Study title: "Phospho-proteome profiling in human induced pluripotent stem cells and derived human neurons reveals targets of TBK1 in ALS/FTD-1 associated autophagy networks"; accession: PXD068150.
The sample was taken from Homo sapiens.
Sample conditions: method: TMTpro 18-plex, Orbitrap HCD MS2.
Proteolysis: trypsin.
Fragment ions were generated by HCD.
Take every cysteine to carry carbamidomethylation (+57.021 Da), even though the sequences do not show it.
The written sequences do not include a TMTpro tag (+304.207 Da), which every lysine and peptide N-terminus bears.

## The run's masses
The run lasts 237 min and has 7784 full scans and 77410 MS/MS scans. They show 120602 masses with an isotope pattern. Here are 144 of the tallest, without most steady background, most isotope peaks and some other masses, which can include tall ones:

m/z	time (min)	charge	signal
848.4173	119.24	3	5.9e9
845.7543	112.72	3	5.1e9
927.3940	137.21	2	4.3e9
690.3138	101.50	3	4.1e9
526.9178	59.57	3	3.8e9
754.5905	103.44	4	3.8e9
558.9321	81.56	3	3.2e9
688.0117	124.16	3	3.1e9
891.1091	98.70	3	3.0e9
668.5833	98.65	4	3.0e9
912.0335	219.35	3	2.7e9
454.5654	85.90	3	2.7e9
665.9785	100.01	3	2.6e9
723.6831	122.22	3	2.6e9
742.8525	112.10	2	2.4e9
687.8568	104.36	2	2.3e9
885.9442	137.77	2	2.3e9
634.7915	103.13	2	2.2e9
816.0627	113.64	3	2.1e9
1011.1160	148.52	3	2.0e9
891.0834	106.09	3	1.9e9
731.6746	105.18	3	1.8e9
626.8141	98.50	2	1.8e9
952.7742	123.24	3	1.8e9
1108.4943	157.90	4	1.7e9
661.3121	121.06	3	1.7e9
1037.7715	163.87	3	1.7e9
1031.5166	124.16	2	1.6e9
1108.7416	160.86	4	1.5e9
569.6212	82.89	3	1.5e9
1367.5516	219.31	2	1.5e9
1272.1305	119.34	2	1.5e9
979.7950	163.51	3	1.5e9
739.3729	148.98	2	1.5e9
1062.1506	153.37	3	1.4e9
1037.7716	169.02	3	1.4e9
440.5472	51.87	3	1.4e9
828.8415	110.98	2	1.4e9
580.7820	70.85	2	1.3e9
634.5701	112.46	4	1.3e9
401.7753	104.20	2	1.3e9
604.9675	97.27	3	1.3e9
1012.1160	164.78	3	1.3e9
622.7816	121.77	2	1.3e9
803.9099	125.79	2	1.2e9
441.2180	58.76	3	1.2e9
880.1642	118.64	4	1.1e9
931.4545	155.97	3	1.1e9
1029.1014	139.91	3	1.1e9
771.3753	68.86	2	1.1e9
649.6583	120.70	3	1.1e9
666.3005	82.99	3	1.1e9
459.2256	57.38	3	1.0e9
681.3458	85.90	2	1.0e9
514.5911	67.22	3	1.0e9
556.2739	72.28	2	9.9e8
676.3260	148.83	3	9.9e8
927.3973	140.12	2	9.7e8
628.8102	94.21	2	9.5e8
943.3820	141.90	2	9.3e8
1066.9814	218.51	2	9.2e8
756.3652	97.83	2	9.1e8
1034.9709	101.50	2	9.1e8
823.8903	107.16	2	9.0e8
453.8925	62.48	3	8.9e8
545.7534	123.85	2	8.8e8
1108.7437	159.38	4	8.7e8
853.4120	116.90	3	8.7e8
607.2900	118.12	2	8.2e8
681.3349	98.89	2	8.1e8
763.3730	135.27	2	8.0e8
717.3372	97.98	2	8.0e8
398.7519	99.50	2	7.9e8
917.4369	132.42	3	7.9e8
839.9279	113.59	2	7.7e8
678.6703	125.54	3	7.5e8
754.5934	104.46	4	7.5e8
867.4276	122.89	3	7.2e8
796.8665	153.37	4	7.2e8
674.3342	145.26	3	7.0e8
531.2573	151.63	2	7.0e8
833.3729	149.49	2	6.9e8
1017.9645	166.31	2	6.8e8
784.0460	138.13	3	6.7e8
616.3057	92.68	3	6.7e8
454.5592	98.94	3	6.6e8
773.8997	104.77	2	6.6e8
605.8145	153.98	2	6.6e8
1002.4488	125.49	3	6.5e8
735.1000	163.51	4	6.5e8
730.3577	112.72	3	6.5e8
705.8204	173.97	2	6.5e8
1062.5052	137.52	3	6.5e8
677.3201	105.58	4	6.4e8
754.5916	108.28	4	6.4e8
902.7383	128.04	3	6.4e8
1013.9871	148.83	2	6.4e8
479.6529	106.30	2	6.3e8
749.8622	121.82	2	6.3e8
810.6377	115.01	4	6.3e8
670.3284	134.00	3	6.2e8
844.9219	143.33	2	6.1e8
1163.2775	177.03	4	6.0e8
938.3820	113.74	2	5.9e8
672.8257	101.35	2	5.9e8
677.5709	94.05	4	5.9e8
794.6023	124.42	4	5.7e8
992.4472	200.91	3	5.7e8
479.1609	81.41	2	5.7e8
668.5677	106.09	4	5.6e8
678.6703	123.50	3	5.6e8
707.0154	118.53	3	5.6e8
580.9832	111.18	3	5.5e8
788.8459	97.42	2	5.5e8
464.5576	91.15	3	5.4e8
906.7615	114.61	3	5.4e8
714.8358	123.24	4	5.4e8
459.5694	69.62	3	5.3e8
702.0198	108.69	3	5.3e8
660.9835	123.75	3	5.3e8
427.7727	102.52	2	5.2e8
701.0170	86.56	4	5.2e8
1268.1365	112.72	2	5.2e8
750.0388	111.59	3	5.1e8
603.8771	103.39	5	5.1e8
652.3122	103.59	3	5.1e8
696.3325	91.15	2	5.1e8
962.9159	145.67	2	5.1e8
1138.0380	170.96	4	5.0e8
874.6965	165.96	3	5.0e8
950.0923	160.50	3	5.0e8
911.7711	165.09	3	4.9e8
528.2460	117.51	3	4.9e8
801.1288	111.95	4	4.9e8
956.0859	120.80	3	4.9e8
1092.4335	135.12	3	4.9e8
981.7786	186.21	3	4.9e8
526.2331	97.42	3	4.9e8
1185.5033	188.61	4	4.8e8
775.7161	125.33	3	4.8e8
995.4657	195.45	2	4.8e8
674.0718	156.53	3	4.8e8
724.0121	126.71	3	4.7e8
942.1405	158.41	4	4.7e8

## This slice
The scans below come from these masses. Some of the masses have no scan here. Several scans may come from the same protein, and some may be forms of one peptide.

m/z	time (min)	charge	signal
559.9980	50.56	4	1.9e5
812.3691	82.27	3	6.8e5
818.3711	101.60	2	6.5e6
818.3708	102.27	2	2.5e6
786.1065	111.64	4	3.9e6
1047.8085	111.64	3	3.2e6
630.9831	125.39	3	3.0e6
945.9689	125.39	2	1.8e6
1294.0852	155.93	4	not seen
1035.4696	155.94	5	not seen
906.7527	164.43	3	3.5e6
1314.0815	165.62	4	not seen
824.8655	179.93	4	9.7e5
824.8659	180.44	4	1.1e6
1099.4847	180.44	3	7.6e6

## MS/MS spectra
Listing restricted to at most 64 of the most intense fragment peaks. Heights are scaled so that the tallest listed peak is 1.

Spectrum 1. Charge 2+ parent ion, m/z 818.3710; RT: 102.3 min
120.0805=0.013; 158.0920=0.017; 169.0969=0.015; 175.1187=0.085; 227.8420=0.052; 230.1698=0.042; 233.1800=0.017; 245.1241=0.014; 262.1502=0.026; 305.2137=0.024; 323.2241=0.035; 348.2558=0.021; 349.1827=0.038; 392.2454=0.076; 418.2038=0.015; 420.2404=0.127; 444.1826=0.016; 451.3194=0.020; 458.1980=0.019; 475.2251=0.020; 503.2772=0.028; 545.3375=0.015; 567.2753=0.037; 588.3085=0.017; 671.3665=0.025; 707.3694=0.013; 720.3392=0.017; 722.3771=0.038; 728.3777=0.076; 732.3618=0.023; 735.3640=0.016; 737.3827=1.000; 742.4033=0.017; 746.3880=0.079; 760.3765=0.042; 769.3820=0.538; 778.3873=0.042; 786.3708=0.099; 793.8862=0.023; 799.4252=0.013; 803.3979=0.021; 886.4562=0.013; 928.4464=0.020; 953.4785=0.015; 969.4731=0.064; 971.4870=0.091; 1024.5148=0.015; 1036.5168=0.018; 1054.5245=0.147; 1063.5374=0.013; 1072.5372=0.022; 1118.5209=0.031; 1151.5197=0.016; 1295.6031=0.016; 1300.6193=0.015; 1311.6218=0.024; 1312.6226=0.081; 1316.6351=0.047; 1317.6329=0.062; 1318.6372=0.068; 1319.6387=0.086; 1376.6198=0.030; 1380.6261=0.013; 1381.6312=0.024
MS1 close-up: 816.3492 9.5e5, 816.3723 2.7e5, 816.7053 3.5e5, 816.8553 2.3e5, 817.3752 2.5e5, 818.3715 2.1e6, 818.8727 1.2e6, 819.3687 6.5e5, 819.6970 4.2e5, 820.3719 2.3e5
Match: DM(ox)PAAGSLGS(ph)SSR
Match probability: 95%
Not ruled out: DM(ox)PAAGSLGSS(ph)SR 5%
Peak labels (best match):
120.0805=0.013 = ?; 158.0920=0.017 = y1-NH3; 169.0969=0.015 = ?; 175.1187=0.085 = y1; 227.8420=0.052 = ?; 230.1698=0.042 = ?; 233.1800=0.017 = ?; 245.1241=0.014 = y2-NH3; 262.1502=0.026 = y2; 305.2137=0.024 = intact tag; 323.2241=0.035 = ?; 348.2558=0.021 = ?; 349.1827=0.038 = y3; 392.2454=0.076 = a1; 418.2038=0.015 = y4-H3PO4; 420.2404=0.127 = b1; 444.1826=0.016 = ?; 451.3194=0.020 = ?; 458.1980=0.019 = ?; 475.2251=0.020 = y5-H3PO4; 503.2772=0.028 = b2-CH4SO; 545.3375=0.015 = ?; 567.2753=0.037 = b2; 588.3085=0.017 = y6-H3PO4; 671.3665=0.025 = b4-CH4SO; 707.3694=0.013 = a4; 720.3392=0.017 = ?; 722.3771=0.038 = ?; 728.3777=0.076 = ?; 732.3618=0.023 = y8-H3PO4; 735.3640=0.016 = b4; 737.3827=1.000 = ?; 742.4033=0.017 = b5-CH4SO; 746.3880=0.079 = ?; 760.3765=0.042 = ?; 769.3820=0.538 = p-H3PO4 2+; 778.3873=0.042 = ?; 786.3708=0.099 = p-CH4SO 2+; 793.8862=0.023 = ?; 799.4252=0.013 = b6-CH4SO; 803.3979=0.021 = y9-H3PO4; 886.4562=0.013 = b7-CH4SO; 928.4464=0.020 = ?; 953.4785=0.015 = ?; 969.4731=0.064 = ?; 971.4870=0.091 = y11-H3PO4; 1024.5148=0.015 = ?; 1036.5168=0.018 = ?; 1054.5245=0.147 = ?; 1063.5374=0.013 = b8; 1072.5372=0.022 = ?; 1118.5209=0.031 = y12-H3PO4; 1151.5197=0.016 = ?; 1295.6031=0.016 = ?; 1300.6193=0.015 = ?; 1311.6218=0.024 = ?; 1312.6226=0.081 = ?; 1316.6351=0.047 = ?; 1317.6329=0.062 = ?; 1318.6372=0.068 = ?; 1319.6387=0.086 = ?; 1376.6198=0.030 = ?; 1380.6261=0.013 = ?; 1381.6312=0.024 = ?

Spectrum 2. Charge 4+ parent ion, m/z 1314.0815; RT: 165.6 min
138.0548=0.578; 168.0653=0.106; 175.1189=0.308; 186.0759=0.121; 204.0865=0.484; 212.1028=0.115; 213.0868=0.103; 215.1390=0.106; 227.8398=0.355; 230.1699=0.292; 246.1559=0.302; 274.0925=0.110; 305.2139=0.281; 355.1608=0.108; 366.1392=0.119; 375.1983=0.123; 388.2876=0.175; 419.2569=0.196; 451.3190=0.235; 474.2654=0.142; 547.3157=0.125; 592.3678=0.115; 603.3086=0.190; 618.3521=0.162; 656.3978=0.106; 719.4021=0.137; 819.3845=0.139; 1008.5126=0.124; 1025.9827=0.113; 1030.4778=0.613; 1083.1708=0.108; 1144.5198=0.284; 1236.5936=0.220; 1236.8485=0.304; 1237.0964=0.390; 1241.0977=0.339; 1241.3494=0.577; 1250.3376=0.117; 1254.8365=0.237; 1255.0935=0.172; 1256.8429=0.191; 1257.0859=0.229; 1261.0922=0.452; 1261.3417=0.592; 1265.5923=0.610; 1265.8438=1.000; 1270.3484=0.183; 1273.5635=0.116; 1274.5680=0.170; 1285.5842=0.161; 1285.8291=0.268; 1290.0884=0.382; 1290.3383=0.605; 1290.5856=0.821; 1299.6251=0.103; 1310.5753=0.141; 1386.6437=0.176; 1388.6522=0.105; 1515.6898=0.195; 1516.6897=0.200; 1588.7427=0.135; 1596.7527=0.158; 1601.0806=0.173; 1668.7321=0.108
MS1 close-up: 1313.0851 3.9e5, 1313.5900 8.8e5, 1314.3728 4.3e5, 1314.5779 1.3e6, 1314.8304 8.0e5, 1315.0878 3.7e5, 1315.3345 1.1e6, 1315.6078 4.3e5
Match: NQATS(ph)ATSEKDNDDDQSDKGT(ph)YT(ph)IELENPNSEEVEAR
Match probability: 15%
Not ruled out: NQATS(ph)ATSEKDNDDDQS(ph)DKGTYT(ph)IELENPNSEEVEAR 10%; NQATS(ph)ATSEKDNDDDQS(ph)DKGT(ph)YTIELENPNSEEVEAR 10%; NQATS(ph)ATS(ph)EKDNDDDQS(ph)DKGTYTIELENPNSEEVEAR 10%
Peak labels (best match):
138.0548=0.578 = ?; 168.0653=0.106 = ?; 175.1189=0.308 = y1; 186.0759=0.121 = ?; 204.0865=0.484 = ?; 212.1028=0.115 = ?; 213.0868=0.103 = ?; 215.1390=0.106 = ?; 227.8398=0.355 = ?; 230.1699=0.292 = ?; 246.1559=0.302 = y2; 274.0925=0.110 = ?; 305.2139=0.281 = intact tag; 355.1608=0.108 = ?; 366.1392=0.119 = ?; 375.1983=0.123 = y3; 388.2876=0.175 = ?; 419.2569=0.196 = b1; 451.3190=0.235 = ?; 474.2654=0.142 = y4; 547.3157=0.125 = b2; 592.3678=0.115 = ?; 603.3086=0.190 = y5; 618.3521=0.162 = b3; 656.3978=0.106 = ?; 719.4021=0.137 = b4; 819.3845=0.139 = y7; 1008.5126=0.124 = ?; 1025.9827=0.113 = b13 2+; 1030.4778=0.613 = y9; 1083.1708=0.108 = ?; 1144.5198=0.284 = y10; 1236.5936=0.220 = ?; 1236.8485=0.304 = ?; 1237.0964=0.390 = ?; 1241.0977=0.339 = ?; 1241.3494=0.577 = ?; 1250.3376=0.117 = ?; 1254.8365=0.237 = ?; 1255.0935=0.172 = ?; 1256.8429=0.191 = ?; 1257.0859=0.229 = b18-H3PO4 2+; 1261.0922=0.452 = ?; 1261.3417=0.592 = ?; 1265.5923=0.610 = ?; 1265.8438=1.000 = ?; 1270.3484=0.183 = ?; 1273.5635=0.116 = y11; 1274.5680=0.170 = b9; 1285.5842=0.161 = ?; 1285.8291=0.268 = ?; 1290.0884=0.382 = ?; 1290.3383=0.605 = ?; 1290.5856=0.821 = ?; 1299.6251=0.103 = ?; 1310.5753=0.141 = ?; 1386.6437=0.176 = y12; 1388.6522=0.105 = ?; 1515.6898=0.195 = y13; 1516.6897=0.200 = y13 13C; 1588.7427=0.135 = ?; 1596.7527=0.158 = ?; 1601.0806=0.173 = ?; 1668.7321=0.108 = ?

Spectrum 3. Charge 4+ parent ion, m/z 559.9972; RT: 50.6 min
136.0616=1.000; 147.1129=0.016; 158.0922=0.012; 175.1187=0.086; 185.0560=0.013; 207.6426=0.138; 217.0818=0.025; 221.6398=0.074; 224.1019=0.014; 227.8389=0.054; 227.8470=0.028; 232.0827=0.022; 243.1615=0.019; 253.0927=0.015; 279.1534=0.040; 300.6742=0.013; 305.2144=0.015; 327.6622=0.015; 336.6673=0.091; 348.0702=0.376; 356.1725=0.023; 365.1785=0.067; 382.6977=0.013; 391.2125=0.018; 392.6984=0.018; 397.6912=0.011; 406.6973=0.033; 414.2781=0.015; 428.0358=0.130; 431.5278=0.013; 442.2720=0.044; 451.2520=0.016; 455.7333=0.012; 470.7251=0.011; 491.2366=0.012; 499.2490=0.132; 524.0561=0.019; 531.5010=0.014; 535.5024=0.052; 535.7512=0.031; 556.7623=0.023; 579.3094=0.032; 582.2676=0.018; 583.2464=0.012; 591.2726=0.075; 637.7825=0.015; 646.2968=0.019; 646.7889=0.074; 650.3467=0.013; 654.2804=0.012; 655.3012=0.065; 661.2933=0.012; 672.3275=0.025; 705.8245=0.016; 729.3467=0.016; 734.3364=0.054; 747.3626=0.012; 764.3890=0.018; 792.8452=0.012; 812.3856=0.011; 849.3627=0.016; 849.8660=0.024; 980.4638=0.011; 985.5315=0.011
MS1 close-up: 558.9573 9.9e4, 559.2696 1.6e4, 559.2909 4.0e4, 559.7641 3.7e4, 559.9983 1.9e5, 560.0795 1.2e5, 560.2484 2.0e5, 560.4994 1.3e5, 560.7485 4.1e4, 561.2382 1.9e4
Match: HDDGTQS(ph)DSENAGAHRR
Match probability: 70%
Not ruled out: HDDGT(ph)QSDSENAGAHRR 30%
Peak labels (best match):
136.0616=1.000 = ?; 147.1129=0.016 = ?; 158.0922=0.012 = y1-NH3; 175.1187=0.086 = y1; 185.0560=0.013 = ?; 207.6426=0.138 = ?; 217.0818=0.025 = ?; 221.6398=0.074 = b1 2+; 224.1019=0.014 = ?; 227.8389=0.054 = ?; 227.8470=0.028 = ?; 232.0827=0.022 = ?; 243.1615=0.019 = ?; 253.0927=0.015 = ?; 279.1534=0.040 = b2 2+; 300.6742=0.013 = ?; 305.2144=0.015 = intact tag; 327.6622=0.015 = b3-H2O 2+; 336.6673=0.091 = b3 2+; 348.0702=0.376 = ?; 356.1725=0.023 = b4-H2O 2+; 365.1785=0.067 = b4 2+; 382.6977=0.013 = y7-NH3 2+; 391.2125=0.018 = y7 2+; 392.6984=0.018 = ?; 397.6912=0.011 = ?; 406.6973=0.033 = b5-H2O 2+; 414.2781=0.015 = a1; 428.0358=0.130 = ?; 431.5278=0.013 = ?; 442.2720=0.044 = b1; 451.2520=0.016 = y3-NH3; 455.7333=0.012 = y8 2+; 470.7251=0.011 = b6-H2O 2+; 491.2366=0.012 = ?; 499.2490=0.132 = y9 2+; 524.0561=0.019 = ?; 531.5010=0.014 = ?; 535.5024=0.052 = p-H3PO4 4+; 535.7512=0.031 = p-H3PO4 4+ 13C; 556.7623=0.023 = y10 2+; 579.3094=0.032 = y5-NH3; 582.2676=0.018 = ?; 583.2464=0.012 = ?; 591.2726=0.075 = y11-H3PO4 2+; 637.7825=0.015 = ?; 646.2968=0.019 = ?; 646.7889=0.074 = ?; 650.3467=0.013 = y6-NH3; 654.2804=0.012 = ?; 655.3012=0.065 = y12-H3PO4 2+; 661.2933=0.012 = ?; 672.3275=0.025 = b3; 705.8245=0.016 = y13-H3PO4 2+; 729.3467=0.016 = b4; 734.3364=0.054 = y14-H3PO4 2+; 747.3626=0.012 = ?; 764.3890=0.018 = y7-NH3; 792.8452=0.012 = ?; 812.3856=0.011 = b5-H2O; 849.3627=0.016 = y16-H3PO4 2+; 849.8660=0.024 = y16-H3PO4 2+ 13C; 980.4638=0.011 = y9-NH3; 985.5315=0.011 = ?

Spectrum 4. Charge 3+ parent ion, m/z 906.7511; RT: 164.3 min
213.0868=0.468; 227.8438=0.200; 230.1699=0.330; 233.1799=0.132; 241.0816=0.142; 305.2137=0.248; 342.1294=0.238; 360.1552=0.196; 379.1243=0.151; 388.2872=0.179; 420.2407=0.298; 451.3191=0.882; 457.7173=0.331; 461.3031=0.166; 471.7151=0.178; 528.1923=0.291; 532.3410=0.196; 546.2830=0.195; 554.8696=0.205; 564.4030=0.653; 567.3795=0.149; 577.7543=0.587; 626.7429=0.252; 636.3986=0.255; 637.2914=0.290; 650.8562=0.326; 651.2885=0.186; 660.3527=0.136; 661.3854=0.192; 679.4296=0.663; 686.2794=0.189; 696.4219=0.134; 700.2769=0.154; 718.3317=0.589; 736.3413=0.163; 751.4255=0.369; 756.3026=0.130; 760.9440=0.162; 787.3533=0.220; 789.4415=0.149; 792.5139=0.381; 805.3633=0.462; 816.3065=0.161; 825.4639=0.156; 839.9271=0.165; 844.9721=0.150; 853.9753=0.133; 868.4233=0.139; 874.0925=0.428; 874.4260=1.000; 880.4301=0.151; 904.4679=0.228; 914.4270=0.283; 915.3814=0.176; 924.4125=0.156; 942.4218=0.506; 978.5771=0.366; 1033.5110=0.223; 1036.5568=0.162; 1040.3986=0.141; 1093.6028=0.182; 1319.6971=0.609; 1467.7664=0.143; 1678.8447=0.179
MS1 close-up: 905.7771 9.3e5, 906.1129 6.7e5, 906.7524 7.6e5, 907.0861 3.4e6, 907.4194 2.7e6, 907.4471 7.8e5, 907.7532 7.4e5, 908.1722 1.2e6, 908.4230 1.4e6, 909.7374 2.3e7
Match: DGS(ph)GDSHPDFPEDADIDLK
Match probability: 98%
Not ruled out: -
Peak labels:
213.0868=0.468 = internal-PD; 227.8438=0.200 = ?; 230.1699=0.330 = ?; 233.1799=0.132 = ?; 241.0816=0.142 = ?; 305.2137=0.248 = intact tag; 342.1294=0.238 = internal-PED; 360.1552=0.196 = internal-PDF; 379.1243=0.151 = ?; 388.2872=0.179 = ?; 420.2407=0.298 = b1; 451.3191=0.882 = y1; 457.7173=0.331 = ?; 461.3031=0.166 = ?; 471.7151=0.178 = b7-H3PO4 2+; 528.1923=0.291 = internal-PEDAD; 532.3410=0.196 = ?; 546.2830=0.195 = b3-H3PO4; 554.8696=0.205 = ?; 564.4030=0.653 = y2; 567.3795=0.149 = ?; 577.7543=0.587 = b9-H3PO4 2+; 626.7429=0.252 = b9 2+; 636.3986=0.255 = ?; 637.2914=0.290 = ?; 650.8562=0.326 = ?; 651.2885=0.186 = b10-H3PO4 2+; 660.3527=0.136 = y9 2+; 661.3854=0.192 = ?; 679.4296=0.663 = y3; 686.2794=0.189 = ?; 696.4219=0.134 = ?; 700.2769=0.154 = b10 2+; 718.3317=0.589 = b5-H3PO4; 736.3413=0.163 = ?; 751.4255=0.369 = ?; 756.3026=0.130 = ?; 760.9440=0.162 = ?; 787.3533=0.220 = ?; 789.4415=0.149 = ?; 792.5139=0.381 = y4; 805.3633=0.462 = b6-H3PO4; 816.3065=0.161 = b5; 825.4639=0.156 = ?; 839.9271=0.165 = y12 2+; 844.9721=0.150 = ?; 853.9753=0.133 = ?; 868.4233=0.139 = ?; 874.0925=0.428 = p-H3PO4 3+; 874.4260=1.000 = p-H3PO4 3+ 13C; 880.4301=0.151 = ?; 904.4679=0.228 = ?; 914.4270=0.283 = ?; 915.3814=0.176 = ?; 924.4125=0.156 = ?; 942.4218=0.506 = b7-H3PO4; 978.5771=0.366 = y6; 1033.5110=0.223 = ?; 1036.5568=0.162 = ?; 1040.3986=0.141 = b7; 1093.6028=0.182 = y7; 1319.6971=0.609 = y9; 1467.7664=0.143 = ?; 1678.8447=0.179 = y12

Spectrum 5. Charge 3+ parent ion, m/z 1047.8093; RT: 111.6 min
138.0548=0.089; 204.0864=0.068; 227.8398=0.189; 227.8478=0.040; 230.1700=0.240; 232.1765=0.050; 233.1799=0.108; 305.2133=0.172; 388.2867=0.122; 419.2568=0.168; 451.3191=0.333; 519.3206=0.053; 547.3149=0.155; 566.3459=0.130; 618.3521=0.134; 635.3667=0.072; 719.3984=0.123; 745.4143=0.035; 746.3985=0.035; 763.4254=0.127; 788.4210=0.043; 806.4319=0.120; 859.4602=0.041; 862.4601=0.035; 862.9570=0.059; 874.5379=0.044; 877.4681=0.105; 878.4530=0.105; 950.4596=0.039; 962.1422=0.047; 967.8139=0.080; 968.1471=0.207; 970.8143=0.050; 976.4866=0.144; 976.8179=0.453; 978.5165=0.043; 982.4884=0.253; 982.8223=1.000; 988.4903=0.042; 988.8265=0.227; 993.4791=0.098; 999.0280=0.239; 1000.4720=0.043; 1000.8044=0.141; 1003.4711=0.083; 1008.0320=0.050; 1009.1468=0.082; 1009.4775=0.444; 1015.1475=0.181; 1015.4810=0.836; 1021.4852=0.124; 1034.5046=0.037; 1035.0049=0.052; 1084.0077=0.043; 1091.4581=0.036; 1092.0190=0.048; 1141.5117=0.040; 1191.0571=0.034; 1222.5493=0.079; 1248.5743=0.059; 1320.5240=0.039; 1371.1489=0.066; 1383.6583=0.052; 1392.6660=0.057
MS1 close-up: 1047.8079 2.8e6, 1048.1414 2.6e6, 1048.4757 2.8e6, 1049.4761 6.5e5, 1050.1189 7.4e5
Match: NQATSATS(ph)EKDNDDDQS(ph)DK
Match probability: 95%
Not ruled out: -
Peak labels:
138.0548=0.089 = ?; 204.0864=0.068 = ?; 227.8398=0.189 = ?; 227.8478=0.040 = ?; 230.1700=0.240 = ?; 232.1765=0.050 = ?; 233.1799=0.108 = ?; 305.2133=0.172 = intact tag; 388.2867=0.122 = ?; 419.2568=0.168 = b1; 451.3191=0.333 = y1; 519.3206=0.053 = a2; 547.3149=0.155 = b2; 566.3459=0.130 = y2; 618.3521=0.134 = b3; 635.3667=0.072 = y3-H3PO4; 719.3984=0.123 = b4; 745.4143=0.035 = ?; 746.3985=0.035 = ?; 763.4254=0.127 = y4-H3PO4; 788.4210=0.043 = b5-H2O; 806.4319=0.120 = b5; 859.4602=0.041 = b6-H2O; 862.4601=0.035 = b11-H3PO4 2+; 862.9570=0.059 = b11-H3PO4 2+ 13C; 874.5379=0.044 = ?; 877.4681=0.105 = b6; 878.4530=0.105 = y5-H3PO4; 950.4596=0.039 = ?; 962.1422=0.047 = ?; 967.8139=0.080 = ?; 968.1471=0.207 = ?; 970.8143=0.050 = ?; 976.4866=0.144 = ?; 976.8179=0.453 = ?; 978.5165=0.043 = b7; 982.4884=0.253 = ?; 982.8223=1.000 = ?; 988.4903=0.042 = ?; 988.8265=0.227 = ?; 993.4791=0.098 = y6-H3PO4; 999.0280=0.239 = ?; 1000.4720=0.043 = ?; 1000.8044=0.141 = ?; 1003.4711=0.083 = ?; 1008.0320=0.050 = ?; 1009.1468=0.082 = ?; 1009.4775=0.444 = ?; 1015.1475=0.181 = p-H3PO4 3+; 1015.4810=0.836 = ?; 1021.4852=0.124 = ?; 1034.5046=0.037 = b14-H3PO4 2+; 1035.0049=0.052 = b14-H3PO4 2+ 13C; 1084.0077=0.043 = ?; 1091.4581=0.036 = y6; 1092.0190=0.048 = b15-H3PO4 2+; 1141.5117=0.040 = ?; 1191.0571=0.034 = ?; 1222.5493=0.079 = y8-H3PO4; 1248.5743=0.059 = ?; 1320.5240=0.039 = y8; 1371.1489=0.066 = ?; 1383.6583=0.052 = ?; 1392.6660=0.057 = ?

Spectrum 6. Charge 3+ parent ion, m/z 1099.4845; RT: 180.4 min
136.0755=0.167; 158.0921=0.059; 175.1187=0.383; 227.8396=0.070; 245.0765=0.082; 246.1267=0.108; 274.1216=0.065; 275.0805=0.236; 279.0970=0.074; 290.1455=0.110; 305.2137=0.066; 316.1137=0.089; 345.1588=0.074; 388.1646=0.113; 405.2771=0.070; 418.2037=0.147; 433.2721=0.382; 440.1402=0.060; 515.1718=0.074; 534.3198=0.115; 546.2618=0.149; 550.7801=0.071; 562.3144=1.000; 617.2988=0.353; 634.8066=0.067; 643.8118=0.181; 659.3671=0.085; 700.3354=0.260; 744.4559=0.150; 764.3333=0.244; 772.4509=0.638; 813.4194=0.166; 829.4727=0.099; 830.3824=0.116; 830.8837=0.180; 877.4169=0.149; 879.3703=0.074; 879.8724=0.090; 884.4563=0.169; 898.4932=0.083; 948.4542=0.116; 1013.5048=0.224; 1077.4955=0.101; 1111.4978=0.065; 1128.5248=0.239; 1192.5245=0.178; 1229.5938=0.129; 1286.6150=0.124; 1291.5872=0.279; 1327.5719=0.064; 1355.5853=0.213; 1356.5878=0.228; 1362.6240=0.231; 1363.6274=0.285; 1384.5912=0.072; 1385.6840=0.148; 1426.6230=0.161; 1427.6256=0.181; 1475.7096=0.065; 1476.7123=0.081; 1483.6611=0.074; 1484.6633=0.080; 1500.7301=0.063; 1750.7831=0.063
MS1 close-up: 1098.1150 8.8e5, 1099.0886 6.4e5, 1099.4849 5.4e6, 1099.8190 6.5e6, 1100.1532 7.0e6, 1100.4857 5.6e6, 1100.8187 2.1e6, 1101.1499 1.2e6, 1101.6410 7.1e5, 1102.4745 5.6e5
Match: QEPLGS(ph)DSEGVNCLAYDEAIM(ox)AQQDR
Match probability: 98%
Not ruled out: -
Peak labels:
136.0755=0.167 = imm Y; 158.0921=0.059 = y1-NH3; 175.1187=0.383 = y1; 227.8396=0.070 = ?; 245.0765=0.082 = internal-DE; 246.1267=0.108 = internal-CL-CO; 274.1216=0.065 = internal-CL; 275.0805=0.236 = internal-NC; 279.0970=0.074 = internal-YD; 290.1455=0.110 = y2; 305.2137=0.066 = intact tag; 316.1137=0.089 = internal-DEA; 345.1588=0.074 = internal-CLA; 388.1646=0.113 = internal-NCL; 405.2771=0.070 = a1; 418.2037=0.147 = y3; 433.2721=0.382 = b1; 440.1402=0.060 = ?; 515.1718=0.074 = ?; 534.3198=0.115 = a2; 546.2618=0.149 = y4; 550.7801=0.071 = ?; 562.3144=1.000 = b2; 617.2988=0.353 = y5; 634.8066=0.067 = ?; 643.8118=0.181 = ?; 659.3671=0.085 = b3; 700.3354=0.260 = y6-CH4SO; 744.4559=0.150 = a4; 764.3333=0.244 = y6; 772.4509=0.638 = b4; 813.4194=0.166 = y7-CH4SO; 829.4727=0.099 = b5; 830.3824=0.116 = ?; 830.8837=0.180 = ?; 877.4169=0.149 = y7; 879.3703=0.074 = ?; 879.8724=0.090 = ?; 884.4563=0.169 = y8-CH4SO; 898.4932=0.083 = b6-H3PO4; 948.4542=0.116 = y8; 1013.5048=0.224 = y9-CH4SO; 1077.4955=0.101 = y9; 1111.4978=0.065 = b7; 1128.5248=0.239 = y10-CH4SO; 1192.5245=0.178 = y10; 1229.5938=0.129 = b9-H3PO4; 1286.6150=0.124 = b10-H3PO4; 1291.5872=0.279 = y11-CH4SO; 1327.5719=0.064 = b9; 1355.5853=0.213 = y11; 1356.5878=0.228 = y11 13C; 1362.6240=0.231 = y12-CH4SO; 1363.6274=0.285 = y12-CH4SO 13C; 1384.5912=0.072 = b10; 1385.6840=0.148 = b11-H3PO4; 1426.6230=0.161 = y12; 1427.6256=0.181 = y12 13C; 1475.7096=0.065 = y13-CH4SO; 1476.7123=0.081 = y13-CH4SO 13C; 1483.6611=0.074 = b11; 1484.6633=0.080 = b11 13C; 1500.7301=0.063 = ?; 1750.7831=0.063 = ?

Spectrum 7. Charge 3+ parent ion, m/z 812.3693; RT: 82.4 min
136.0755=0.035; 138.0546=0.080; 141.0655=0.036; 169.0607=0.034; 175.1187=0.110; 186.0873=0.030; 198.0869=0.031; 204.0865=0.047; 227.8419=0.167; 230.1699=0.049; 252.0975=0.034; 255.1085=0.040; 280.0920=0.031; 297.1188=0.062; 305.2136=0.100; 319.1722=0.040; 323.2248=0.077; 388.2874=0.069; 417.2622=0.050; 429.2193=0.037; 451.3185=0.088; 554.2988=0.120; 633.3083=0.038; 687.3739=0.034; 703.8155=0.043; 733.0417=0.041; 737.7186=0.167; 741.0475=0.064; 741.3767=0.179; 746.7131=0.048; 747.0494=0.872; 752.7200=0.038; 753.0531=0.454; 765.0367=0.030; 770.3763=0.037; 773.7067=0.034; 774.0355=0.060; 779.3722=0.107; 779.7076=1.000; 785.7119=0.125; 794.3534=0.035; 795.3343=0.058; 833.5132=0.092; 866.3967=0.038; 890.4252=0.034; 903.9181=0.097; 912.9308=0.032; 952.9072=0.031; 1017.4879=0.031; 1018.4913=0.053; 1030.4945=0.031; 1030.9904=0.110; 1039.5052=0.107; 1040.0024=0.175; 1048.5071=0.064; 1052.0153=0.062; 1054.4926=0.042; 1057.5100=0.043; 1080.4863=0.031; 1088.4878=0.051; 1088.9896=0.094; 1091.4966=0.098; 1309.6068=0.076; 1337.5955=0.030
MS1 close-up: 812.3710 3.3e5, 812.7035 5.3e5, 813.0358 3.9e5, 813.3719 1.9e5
Match: TS(ph)CSGSGERES(ph)PERK
Match probability: 35%
Not ruled out: T(ph)SCSGSGERES(ph)PERK 30%; TSCS(ph)GSGERES(ph)PERK 15%; TSCSGS(ph)GERES(ph)PERK 5%
Peak labels (best match):
136.0755=0.035 = ?; 138.0546=0.080 = ?; 141.0655=0.036 = ?; 169.0607=0.034 = ?; 175.1187=0.110 = ?; 186.0873=0.030 = ?; 198.0869=0.031 = ?; 204.0865=0.047 = ?; 227.8419=0.167 = ?; 230.1699=0.049 = ?; 252.0975=0.034 = ?; 255.1085=0.040 = ?; 280.0920=0.031 = ?; 297.1188=0.062 = ?; 305.2136=0.100 = intact tag; 319.1722=0.040 = ?; 323.2248=0.077 = ?; 388.2874=0.069 = ?; 417.2622=0.050 = y4 2+; 429.2193=0.037 = ?; 451.3185=0.088 = y1; 554.2988=0.120 = ?; 633.3083=0.038 = ?; 687.3739=0.034 = y9-H3PO4 2+; 703.8155=0.043 = ?; 733.0417=0.041 = ?; 737.7186=0.167 = ?; 741.0475=0.064 = ?; 741.3767=0.179 = ?; 746.7131=0.048 = ?; 747.0494=0.872 = ?; 752.7200=0.038 = ?; 753.0531=0.454 = ?; 765.0367=0.030 = ?; 770.3763=0.037 = ?; 773.7067=0.034 = ?; 774.0355=0.060 = ?; 779.3722=0.107 = b5-H3PO4; 779.7076=1.000 = p-H3PO4 3+; 785.7119=0.125 = ?; 794.3534=0.035 = ?; 795.3343=0.058 = ?; 833.5132=0.092 = y4; 866.3967=0.038 = b6-H3PO4; 890.4252=0.034 = ?; 903.9181=0.097 = ?; 912.9308=0.032 = ?; 952.9072=0.031 = ?; 1017.4879=0.031 = ?; 1018.4913=0.053 = ?; 1030.4945=0.031 = ?; 1030.9904=0.110 = ?; 1039.5052=0.107 = ?; 1040.0024=0.175 = ?; 1048.5071=0.064 = ?; 1052.0153=0.062 = ?; 1054.4926=0.042 = ?; 1057.5100=0.043 = ?; 1080.4863=0.031 = ?; 1088.4878=0.051 = ?; 1088.9896=0.094 = ?; 1091.4966=0.098 = ?; 1309.6068=0.076 = ?; 1337.5955=0.030 = b10-H3PO4

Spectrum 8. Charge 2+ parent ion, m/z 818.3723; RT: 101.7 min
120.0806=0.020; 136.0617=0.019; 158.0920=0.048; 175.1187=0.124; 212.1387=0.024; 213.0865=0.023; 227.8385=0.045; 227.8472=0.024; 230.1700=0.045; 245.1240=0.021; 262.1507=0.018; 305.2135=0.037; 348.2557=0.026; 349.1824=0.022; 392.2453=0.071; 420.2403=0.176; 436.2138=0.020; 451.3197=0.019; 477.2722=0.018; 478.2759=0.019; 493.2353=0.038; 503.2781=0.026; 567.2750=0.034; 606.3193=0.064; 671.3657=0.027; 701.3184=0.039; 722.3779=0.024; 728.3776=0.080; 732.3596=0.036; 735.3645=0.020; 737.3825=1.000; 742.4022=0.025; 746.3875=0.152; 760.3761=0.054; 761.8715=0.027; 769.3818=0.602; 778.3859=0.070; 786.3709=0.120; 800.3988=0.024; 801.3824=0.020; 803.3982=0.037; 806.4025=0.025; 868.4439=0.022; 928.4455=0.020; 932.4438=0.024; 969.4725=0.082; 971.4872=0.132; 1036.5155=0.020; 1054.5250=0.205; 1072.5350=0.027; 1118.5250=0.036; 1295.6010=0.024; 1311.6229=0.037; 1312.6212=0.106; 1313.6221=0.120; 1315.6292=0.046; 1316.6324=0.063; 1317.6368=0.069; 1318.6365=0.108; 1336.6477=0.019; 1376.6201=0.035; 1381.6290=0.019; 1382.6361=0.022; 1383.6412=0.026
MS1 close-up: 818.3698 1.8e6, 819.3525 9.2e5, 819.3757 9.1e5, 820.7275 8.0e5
Same precursor as scan 1. A modification may sit on another residue here, which would move the fragments between the two sites. Recurring here: that scan's b1, b2, b4, y1, y2 and y3.
Match: DM(ox)PAAGS(ph)LGSSSR
Match probability: 99%
Not ruled out: -
Peak labels:
120.0806=0.020 = ?; 136.0617=0.019 = ?; 158.0920=0.048 = y1-NH3; 175.1187=0.124 = y1; 212.1387=0.024 = ?; 213.0865=0.023 = ?; 227.8385=0.045 = ?; 227.8472=0.024 = ?; 230.1700=0.045 = ?; 245.1240=0.021 = y2-NH3; 262.1507=0.018 = y2; 305.2135=0.037 = intact tag; 348.2557=0.026 = ?; 349.1824=0.022 = y3; 392.2453=0.071 = a1; 420.2403=0.176 = b1; 436.2138=0.020 = y4; 451.3197=0.019 = ?; 477.2722=0.018 = ?; 478.2759=0.019 = ?; 493.2353=0.038 = y5; 503.2781=0.026 = b2-CH4SO; 567.2750=0.034 = b2; 606.3193=0.064 = y6; 671.3657=0.027 = b4-CH4SO; 701.3184=0.039 = ?; 722.3779=0.024 = ?; 728.3776=0.080 = ?; 732.3596=0.036 = y8-H3PO4; 735.3645=0.020 = b4; 737.3825=1.000 = ?; 742.4022=0.025 = b5-CH4SO; 746.3875=0.152 = ?; 760.3761=0.054 = ?; 761.8715=0.027 = ?; 769.3818=0.602 = p-H3PO4 2+; 778.3859=0.070 = ?; 786.3709=0.120 = p-CH4SO 2+; 800.3988=0.024 = ?; 801.3824=0.020 = ?; 803.3982=0.037 = y9-H3PO4; 806.4025=0.025 = b5; 868.4439=0.022 = ?; 928.4455=0.020 = ?; 932.4438=0.024 = b7-H3PO4; 969.4725=0.082 = ?; 971.4872=0.132 = y11-H3PO4; 1036.5155=0.020 = ?; 1054.5250=0.205 = ?; 1072.5350=0.027 = ?; 1118.5250=0.036 = y12-H3PO4; 1295.6010=0.024 = ?; 1311.6229=0.037 = ?; 1312.6212=0.106 = ?; 1313.6221=0.120 = ?; 1315.6292=0.046 = ?; 1316.6324=0.063 = ?; 1317.6368=0.069 = ?; 1318.6365=0.108 = ?; 1336.6477=0.019 = ?; 1376.6201=0.035 = ?; 1381.6290=0.019 = ?; 1382.6361=0.022 = ?; 1383.6412=0.026 = ?

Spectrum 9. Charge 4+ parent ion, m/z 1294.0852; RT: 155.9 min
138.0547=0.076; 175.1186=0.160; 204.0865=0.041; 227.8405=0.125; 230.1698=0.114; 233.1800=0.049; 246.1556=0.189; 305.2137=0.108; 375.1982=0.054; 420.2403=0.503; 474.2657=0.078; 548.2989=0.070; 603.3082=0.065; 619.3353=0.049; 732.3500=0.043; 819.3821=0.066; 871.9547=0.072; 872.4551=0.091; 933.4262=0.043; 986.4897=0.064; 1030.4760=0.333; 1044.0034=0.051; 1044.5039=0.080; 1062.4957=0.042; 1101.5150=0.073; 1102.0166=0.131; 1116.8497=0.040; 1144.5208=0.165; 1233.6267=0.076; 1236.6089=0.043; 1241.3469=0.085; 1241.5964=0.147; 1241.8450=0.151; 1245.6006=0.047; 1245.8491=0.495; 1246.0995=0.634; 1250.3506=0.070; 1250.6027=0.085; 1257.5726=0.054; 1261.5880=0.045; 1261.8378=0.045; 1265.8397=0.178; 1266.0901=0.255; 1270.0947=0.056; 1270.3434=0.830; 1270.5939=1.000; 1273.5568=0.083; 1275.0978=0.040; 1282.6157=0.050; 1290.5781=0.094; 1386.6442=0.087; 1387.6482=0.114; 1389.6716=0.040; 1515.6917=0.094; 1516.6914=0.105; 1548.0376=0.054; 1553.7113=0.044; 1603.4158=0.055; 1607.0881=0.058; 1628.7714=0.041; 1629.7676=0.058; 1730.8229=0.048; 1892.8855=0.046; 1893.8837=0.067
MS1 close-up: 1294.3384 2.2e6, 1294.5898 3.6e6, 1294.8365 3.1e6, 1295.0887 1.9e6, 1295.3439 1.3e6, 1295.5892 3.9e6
Match: NQATS(ph)ATSEKDNDDDQS(ph)DKGTYTIELENPNSEEVEAR
Match probability: 15%
Not ruled out: NQAT(ph)SATSEKDNDDDQS(ph)DKGTYTIELENPNSEEVEAR 10%; NQATS(ph)ATS(ph)EKDNDDDQSDKGTYTIELENPNSEEVEAR 10%; NQAT(ph)SATS(ph)EKDNDDDQSDKGTYTIELENPNSEEVEAR 10%
Peak labels (best match):
138.0547=0.076 = ?; 175.1186=0.160 = y1; 204.0865=0.041 = ?; 227.8405=0.125 = ?; 230.1698=0.114 = ?; 233.1800=0.049 = ?; 246.1556=0.189 = y2; 305.2137=0.108 = intact tag; 375.1982=0.054 = y3; 420.2403=0.503 = ?; 474.2657=0.078 = y4; 548.2989=0.070 = ?; 603.3082=0.065 = y5; 619.3353=0.049 = ?; 732.3500=0.043 = y6; 819.3821=0.066 = y7; 871.9547=0.072 = ?; 872.4551=0.091 = ?; 933.4262=0.043 = y8; 986.4897=0.064 = ?; 1030.4760=0.333 = y9; 1044.0034=0.051 = ?; 1044.5039=0.080 = ?; 1062.4957=0.042 = ?; 1101.5150=0.073 = ?; 1102.0166=0.131 = ?; 1116.8497=0.040 = ?; 1144.5208=0.165 = y10; 1233.6267=0.076 = y19-NH3 2+; 1236.6089=0.043 = ?; 1241.3469=0.085 = ?; 1241.5964=0.147 = ?; 1241.8450=0.151 = ?; 1245.6006=0.047 = ?; 1245.8491=0.495 = ?; 1246.0995=0.634 = ?; 1250.3506=0.070 = ?; 1250.6027=0.085 = ?; 1257.5726=0.054 = ?; 1261.5880=0.045 = ?; 1261.8378=0.045 = ?; 1265.8397=0.178 = ?; 1266.0901=0.255 = ?; 1270.0947=0.056 = ?; 1270.3434=0.830 = ?; 1270.5939=1.000 = ?; 1273.5568=0.083 = y11; 1275.0978=0.040 = ?; 1282.6157=0.050 = ?; 1290.5781=0.094 = ?; 1386.6442=0.087 = y12; 1387.6482=0.114 = y12 13C; 1389.6716=0.040 = ?; 1515.6917=0.094 = y13; 1516.6914=0.105 = y13 13C; 1548.0376=0.054 = ?; 1553.7113=0.044 = ?; 1603.4158=0.055 = ?; 1607.0881=0.058 = ?; 1628.7714=0.041 = y14; 1629.7676=0.058 = y14 13C; 1730.8229=0.048 = ?; 1892.8855=0.046 = y16; 1893.8837=0.067 = y16 13C

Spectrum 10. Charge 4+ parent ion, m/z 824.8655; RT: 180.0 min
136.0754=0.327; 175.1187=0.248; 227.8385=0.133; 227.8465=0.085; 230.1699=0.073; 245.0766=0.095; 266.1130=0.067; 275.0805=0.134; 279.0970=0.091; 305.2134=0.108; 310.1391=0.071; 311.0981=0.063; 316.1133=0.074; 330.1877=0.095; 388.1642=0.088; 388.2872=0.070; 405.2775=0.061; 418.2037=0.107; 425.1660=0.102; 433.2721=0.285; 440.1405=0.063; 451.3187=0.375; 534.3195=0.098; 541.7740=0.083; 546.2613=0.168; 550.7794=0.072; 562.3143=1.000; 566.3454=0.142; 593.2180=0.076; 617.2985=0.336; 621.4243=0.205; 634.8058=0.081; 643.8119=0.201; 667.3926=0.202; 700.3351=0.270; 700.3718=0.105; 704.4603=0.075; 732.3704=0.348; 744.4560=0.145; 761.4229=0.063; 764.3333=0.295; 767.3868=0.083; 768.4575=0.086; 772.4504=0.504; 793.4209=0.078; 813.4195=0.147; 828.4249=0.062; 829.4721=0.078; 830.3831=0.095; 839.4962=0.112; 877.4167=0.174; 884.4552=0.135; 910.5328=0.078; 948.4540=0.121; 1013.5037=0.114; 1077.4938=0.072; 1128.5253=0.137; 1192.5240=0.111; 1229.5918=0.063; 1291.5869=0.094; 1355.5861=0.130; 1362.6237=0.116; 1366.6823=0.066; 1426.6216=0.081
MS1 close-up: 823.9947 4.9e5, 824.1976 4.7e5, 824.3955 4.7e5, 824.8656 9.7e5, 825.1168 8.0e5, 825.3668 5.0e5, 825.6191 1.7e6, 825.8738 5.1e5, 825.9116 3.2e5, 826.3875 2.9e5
The same neutral mass as scan 6, at another charge and at about the same time. The peaks in common include that scan's y5, y6, y7, y8, y9, y10, y11 and y12.
Match: QEPLGS(ph)DSEGVNCLAYDEAIM(ox)AQQDR
Match probability: 75%
Not ruled out: QEPLGSDS(ph)EGVNCLAYDEAIM(ox)AQQDR 25%
Peak labels (best match):
136.0754=0.327 = imm Y; 175.1187=0.248 = y1; 227.8385=0.133 = ?; 227.8465=0.085 = ?; 230.1699=0.073 = ?; 245.0766=0.095 = internal-DE; 266.1130=0.067 = ?; 275.0805=0.134 = internal-NC; 279.0970=0.091 = internal-YD; 305.2134=0.108 = intact tag; 310.1391=0.071 = ?; 311.0981=0.063 = ?; 316.1133=0.074 = internal-DEA; 330.1877=0.095 = ?; 388.1642=0.088 = internal-NCL; 388.2872=0.070 = ?; 405.2775=0.061 = a1; 418.2037=0.107 = y3; 425.1660=0.102 = ?; 433.2721=0.285 = b1; 440.1405=0.063 = ?; 451.3187=0.375 = ?; 534.3195=0.098 = a2; 541.7740=0.083 = ?; 546.2613=0.168 = y4; 550.7794=0.072 = ?; 562.3143=1.000 = b2; 566.3454=0.142 = ?; 593.2180=0.076 = ?; 617.2985=0.336 = y5; 621.4243=0.205 = ?; 634.8058=0.081 = ?; 643.8119=0.201 = ?; 667.3926=0.202 = ?; 700.3351=0.270 = y6-CH4SO; 700.3718=0.105 = ?; 704.4603=0.075 = ?; 732.3704=0.348 = ?; 744.4560=0.145 = a4; 761.4229=0.063 = ?; 764.3333=0.295 = y6; 767.3868=0.083 = ?; 768.4575=0.086 = ?; 772.4504=0.504 = b4; 793.4209=0.078 = ?; 813.4195=0.147 = y7-CH4SO; 828.4249=0.062 = ?; 829.4721=0.078 = b5; 830.3831=0.095 = ?; 839.4962=0.112 = ?; 877.4167=0.174 = y7; 884.4552=0.135 = y8-CH4SO; 910.5328=0.078 = ?; 948.4540=0.121 = y8; 1013.5037=0.114 = y9-CH4SO; 1077.4938=0.072 = y9; 1128.5253=0.137 = y10-CH4SO; 1192.5240=0.111 = y10; 1229.5918=0.063 = b9-H3PO4; 1291.5869=0.094 = y11-CH4SO; 1355.5861=0.130 = y11; 1362.6237=0.116 = y12-CH4SO; 1366.6823=0.066 = ?; 1426.6216=0.081 = y12

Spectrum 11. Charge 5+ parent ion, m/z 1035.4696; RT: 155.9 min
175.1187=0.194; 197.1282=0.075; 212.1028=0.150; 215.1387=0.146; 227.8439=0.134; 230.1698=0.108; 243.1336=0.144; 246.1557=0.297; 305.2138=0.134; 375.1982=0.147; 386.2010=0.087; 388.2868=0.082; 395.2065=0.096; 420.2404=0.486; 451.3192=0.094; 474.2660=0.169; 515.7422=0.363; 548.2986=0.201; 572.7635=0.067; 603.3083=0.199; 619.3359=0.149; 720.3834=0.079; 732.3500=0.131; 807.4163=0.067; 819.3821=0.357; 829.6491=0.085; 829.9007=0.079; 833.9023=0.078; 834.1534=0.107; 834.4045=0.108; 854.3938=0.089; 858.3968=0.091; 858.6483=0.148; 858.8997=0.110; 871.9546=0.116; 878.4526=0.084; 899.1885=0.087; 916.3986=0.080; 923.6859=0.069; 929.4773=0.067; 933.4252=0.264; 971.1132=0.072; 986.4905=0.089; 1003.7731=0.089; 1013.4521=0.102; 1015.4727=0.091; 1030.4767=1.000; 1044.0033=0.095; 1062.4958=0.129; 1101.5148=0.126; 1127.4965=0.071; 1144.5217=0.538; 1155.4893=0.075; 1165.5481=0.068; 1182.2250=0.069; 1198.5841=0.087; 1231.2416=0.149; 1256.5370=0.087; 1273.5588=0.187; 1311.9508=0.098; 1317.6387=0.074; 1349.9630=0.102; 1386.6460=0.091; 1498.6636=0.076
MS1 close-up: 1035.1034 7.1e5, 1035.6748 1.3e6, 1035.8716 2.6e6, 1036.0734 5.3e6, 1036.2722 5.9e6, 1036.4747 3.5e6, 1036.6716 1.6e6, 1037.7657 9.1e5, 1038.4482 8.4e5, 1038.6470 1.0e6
Match: NQATS(ph)ATS(ph)EKDNDDDQSDKGTYTIELENPNSEEVEAR
Match probability: 15%
Not ruled out: NQAT(ph)SATS(ph)EKDNDDDQSDKGTYTIELENPNSEEVEAR 10%; NQAT(ph)S(ph)ATSEKDNDDDQSDKGTYTIELENPNSEEVEAR 10%; NQATS(ph)AT(ph)SEKDNDDDQSDKGTYTIELENPNSEEVEAR 5%
Peak labels (best match):
175.1187=0.194 = y1; 197.1282=0.075 = internal-TI-H2O; 212.1028=0.150 = internal-NP; 215.1387=0.146 = internal-TI; 227.8439=0.134 = ?; 230.1698=0.108 = ?; 243.1336=0.144 = internal-IE; 246.1557=0.297 = y2; 305.2138=0.134 = intact tag; 375.1982=0.147 = y3; 386.2010=0.087 = ?; 388.2868=0.082 = ?; 395.2065=0.096 = ?; 420.2404=0.486 = ?; 451.3192=0.094 = ?; 474.2660=0.169 = y4; 515.7422=0.363 = y9 2+; 548.2986=0.201 = ?; 572.7635=0.067 = y10 2+; 603.3083=0.199 = y5; 619.3359=0.149 = ?; 720.3834=0.079 = ?; 732.3500=0.131 = y6; 807.4163=0.067 = ?; 819.3821=0.357 = y7; 829.6491=0.085 = ?; 829.9007=0.079 = ?; 833.9023=0.078 = ?; 834.1534=0.107 = ?; 834.4045=0.108 = ?; 854.3938=0.089 = ?; 858.3968=0.091 = ?; 858.6483=0.148 = ?; 858.8997=0.110 = ?; 871.9546=0.116 = ?; 878.4526=0.084 = ?; 899.1885=0.087 = ?; 916.3986=0.080 = y8-NH3; 923.6859=0.069 = ?; 929.4773=0.067 = ?; 933.4252=0.264 = y8; 971.1132=0.072 = ?; 986.4905=0.089 = ?; 1003.7731=0.089 = ?; 1013.4521=0.102 = y9-NH3; 1015.4727=0.091 = ?; 1030.4767=1.000 = y9; 1044.0033=0.095 = ?; 1062.4958=0.129 = ?; 1101.5148=0.126 = ?; 1127.4965=0.071 = b8-H3PO4; 1144.5217=0.538 = y10; 1155.4893=0.075 = ?; 1165.5481=0.068 = ?; 1182.2250=0.069 = ?; 1198.5841=0.087 = ?; 1231.2416=0.149 = ?; 1256.5370=0.087 = b9-H3PO4; 1273.5588=0.187 = y11; 1311.9508=0.098 = ?; 1317.6387=0.074 = ?; 1349.9630=0.102 = ?; 1386.6460=0.091 = y12; 1498.6636=0.076 = y13-NH3

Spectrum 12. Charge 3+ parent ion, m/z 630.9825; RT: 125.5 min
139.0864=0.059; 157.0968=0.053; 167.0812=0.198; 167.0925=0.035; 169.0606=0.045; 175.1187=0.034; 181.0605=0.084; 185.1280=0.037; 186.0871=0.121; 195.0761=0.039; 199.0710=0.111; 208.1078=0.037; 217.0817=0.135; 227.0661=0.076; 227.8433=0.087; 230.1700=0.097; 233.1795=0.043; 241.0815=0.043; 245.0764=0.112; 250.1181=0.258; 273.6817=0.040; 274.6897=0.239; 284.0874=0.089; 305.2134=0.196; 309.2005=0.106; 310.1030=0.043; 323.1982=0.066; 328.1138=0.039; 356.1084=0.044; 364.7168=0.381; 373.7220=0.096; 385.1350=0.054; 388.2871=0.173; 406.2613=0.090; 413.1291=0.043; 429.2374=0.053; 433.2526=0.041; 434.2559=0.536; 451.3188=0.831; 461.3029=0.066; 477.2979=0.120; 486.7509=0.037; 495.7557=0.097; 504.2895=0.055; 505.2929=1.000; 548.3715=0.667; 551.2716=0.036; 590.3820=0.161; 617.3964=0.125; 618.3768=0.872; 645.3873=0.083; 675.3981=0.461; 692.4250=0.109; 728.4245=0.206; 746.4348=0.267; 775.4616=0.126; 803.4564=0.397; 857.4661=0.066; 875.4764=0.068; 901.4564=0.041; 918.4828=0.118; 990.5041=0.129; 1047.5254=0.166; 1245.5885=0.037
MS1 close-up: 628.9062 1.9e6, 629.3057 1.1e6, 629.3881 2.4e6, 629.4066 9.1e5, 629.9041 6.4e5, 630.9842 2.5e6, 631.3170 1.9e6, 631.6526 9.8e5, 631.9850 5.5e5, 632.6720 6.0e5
Match: EALGQN(deam)EES(ph)PK
Match probability: 90%
Not ruled out: -
Peak labels:
139.0864=0.059 = ?; 157.0968=0.053 = ?; 167.0812=0.198 = ?; 167.0925=0.035 = ?; 169.0606=0.045 = ?; 175.1187=0.034 = ?; 181.0605=0.084 = ?; 185.1280=0.037 = internal-AL; 186.0871=0.121 = internal-GQ; 195.0761=0.039 = ?; 199.0710=0.111 = ?; 208.1078=0.037 = ?; 217.0817=0.135 = internal-N(deam)E-CO; 227.0661=0.076 = internal-N(deam)E-H2O; 227.8433=0.087 = ?; 230.1700=0.097 = ?; 233.1795=0.043 = ?; 241.0815=0.043 = ?; 245.0764=0.112 = internal-N(deam)E; 250.1181=0.258 = ?; 273.6817=0.040 = ?; 274.6897=0.239 = y2 2+; 284.0874=0.089 = ?; 305.2134=0.196 = intact tag; 309.2005=0.106 = y3-H3PO4 2+; 310.1030=0.043 = ?; 323.1982=0.066 = ?; 328.1138=0.039 = ?; 356.1084=0.044 = ?; 364.7168=0.381 = ?; 373.7220=0.096 = y4-H3PO4 2+; 385.1350=0.054 = ?; 388.2871=0.173 = ?; 406.2613=0.090 = a1; 413.1291=0.043 = ?; 429.2374=0.053 = ?; 433.2526=0.041 = ?; 434.2559=0.536 = b1; 451.3188=0.831 = y1; 461.3029=0.066 = ?; 477.2979=0.120 = a2; 486.7509=0.037 = ?; 495.7557=0.097 = y6-H3PO4 2+; 504.2895=0.055 = ?; 505.2929=1.000 = b2; 548.3715=0.667 = y2; 551.2716=0.036 = ?; 590.3820=0.161 = a3; 617.3964=0.125 = y3-H3PO4; 618.3768=0.872 = b3; 645.3873=0.083 = ?; 675.3981=0.461 = b4; 692.4250=0.109 = ?; 728.4245=0.206 = ?; 746.4348=0.267 = y4-H3PO4; 775.4616=0.126 = a5; 803.4564=0.397 = b5; 857.4661=0.066 = ?; 875.4764=0.068 = y5-H3PO4; 901.4564=0.041 = b6-NH3; 918.4828=0.118 = b6; 990.5041=0.129 = y6-H3PO4; 1047.5254=0.166 = b7; 1245.5885=0.037 = b9-H3PO4

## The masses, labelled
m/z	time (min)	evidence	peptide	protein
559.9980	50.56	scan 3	HDDGTQS(ph)DSENAGAHRR (site uncertain)	CEP170
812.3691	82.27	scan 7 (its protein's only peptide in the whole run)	TS(ph)CSGSGERES(ph)PERK (site uncertain)	ANKZF1 (rests on one peptide)
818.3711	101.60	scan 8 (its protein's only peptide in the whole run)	DM(ox)PAAGS(ph)LGSSSR	FAT1 (rests on one peptide)
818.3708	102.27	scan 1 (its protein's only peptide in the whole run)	DM(ox)PAAGSLGS(ph)SSR (site uncertain)	FAT1 (rests on one peptide)
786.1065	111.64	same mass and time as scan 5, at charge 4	NQATSATS(ph)EKDNDDDQS(ph)DK	CEP170
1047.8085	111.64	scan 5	NQATSATS(ph)EKDNDDDQS(ph)DK	CEP170
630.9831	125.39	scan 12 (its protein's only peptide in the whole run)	EALGQN(deam)EES(ph)PK	ANKZF1 (rests on one peptide)
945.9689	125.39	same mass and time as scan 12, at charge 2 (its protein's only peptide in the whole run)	EALGQN(deam)EES(ph)PK	ANKZF1 (rests on one peptide)
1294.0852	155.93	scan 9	NQATS(ph)ATSEKDNDDDQS(ph)DKGTYTIELENPNSEEVEAR (only a guess)	CEP170, if the peptide is right
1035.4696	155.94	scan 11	NQATS(ph)ATS(ph)EKDNDDDQSDKGTYTIELENPNSEEVEAR (only a guess)	CEP170, if the peptide is right
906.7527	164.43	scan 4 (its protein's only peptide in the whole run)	DGS(ph)GDSHPDFPEDADIDLK	PPID (rests on one peptide)
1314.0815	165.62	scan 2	NQATS(ph)ATSEKDNDDDQSDKGT(ph)YT(ph)IELENPNSEEVEAR (only a guess)	CEP170, if the peptide is right
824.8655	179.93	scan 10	QEPLGS(ph)DSEGVNCLAYDEAIM(ox)AQQDR (site uncertain)	OTUB1
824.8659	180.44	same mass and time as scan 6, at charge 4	QEPLGS(ph)DSEGVNCLAYDEAIM(ox)AQQDR	OTUB1
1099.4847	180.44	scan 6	QEPLGS(ph)DSEGVNCLAYDEAIM(ox)AQQDR	OTUB1

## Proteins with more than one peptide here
- Scans 3 and 5: 2 peptides of Centrosomal protein of 170 kDa (CEP170, Q5SW79). These scans cover residues 373-389 and 481-499 of its 1584 residues. Scans 2, 9 and 11 may belong here too.
- Scans 7 and 12: 2 peptides of tRNA endonuclease ANKZF1 (ANKZF1, Q9H8Y5). These scans cover residues 46-60 and 390-400 of its 726 residues.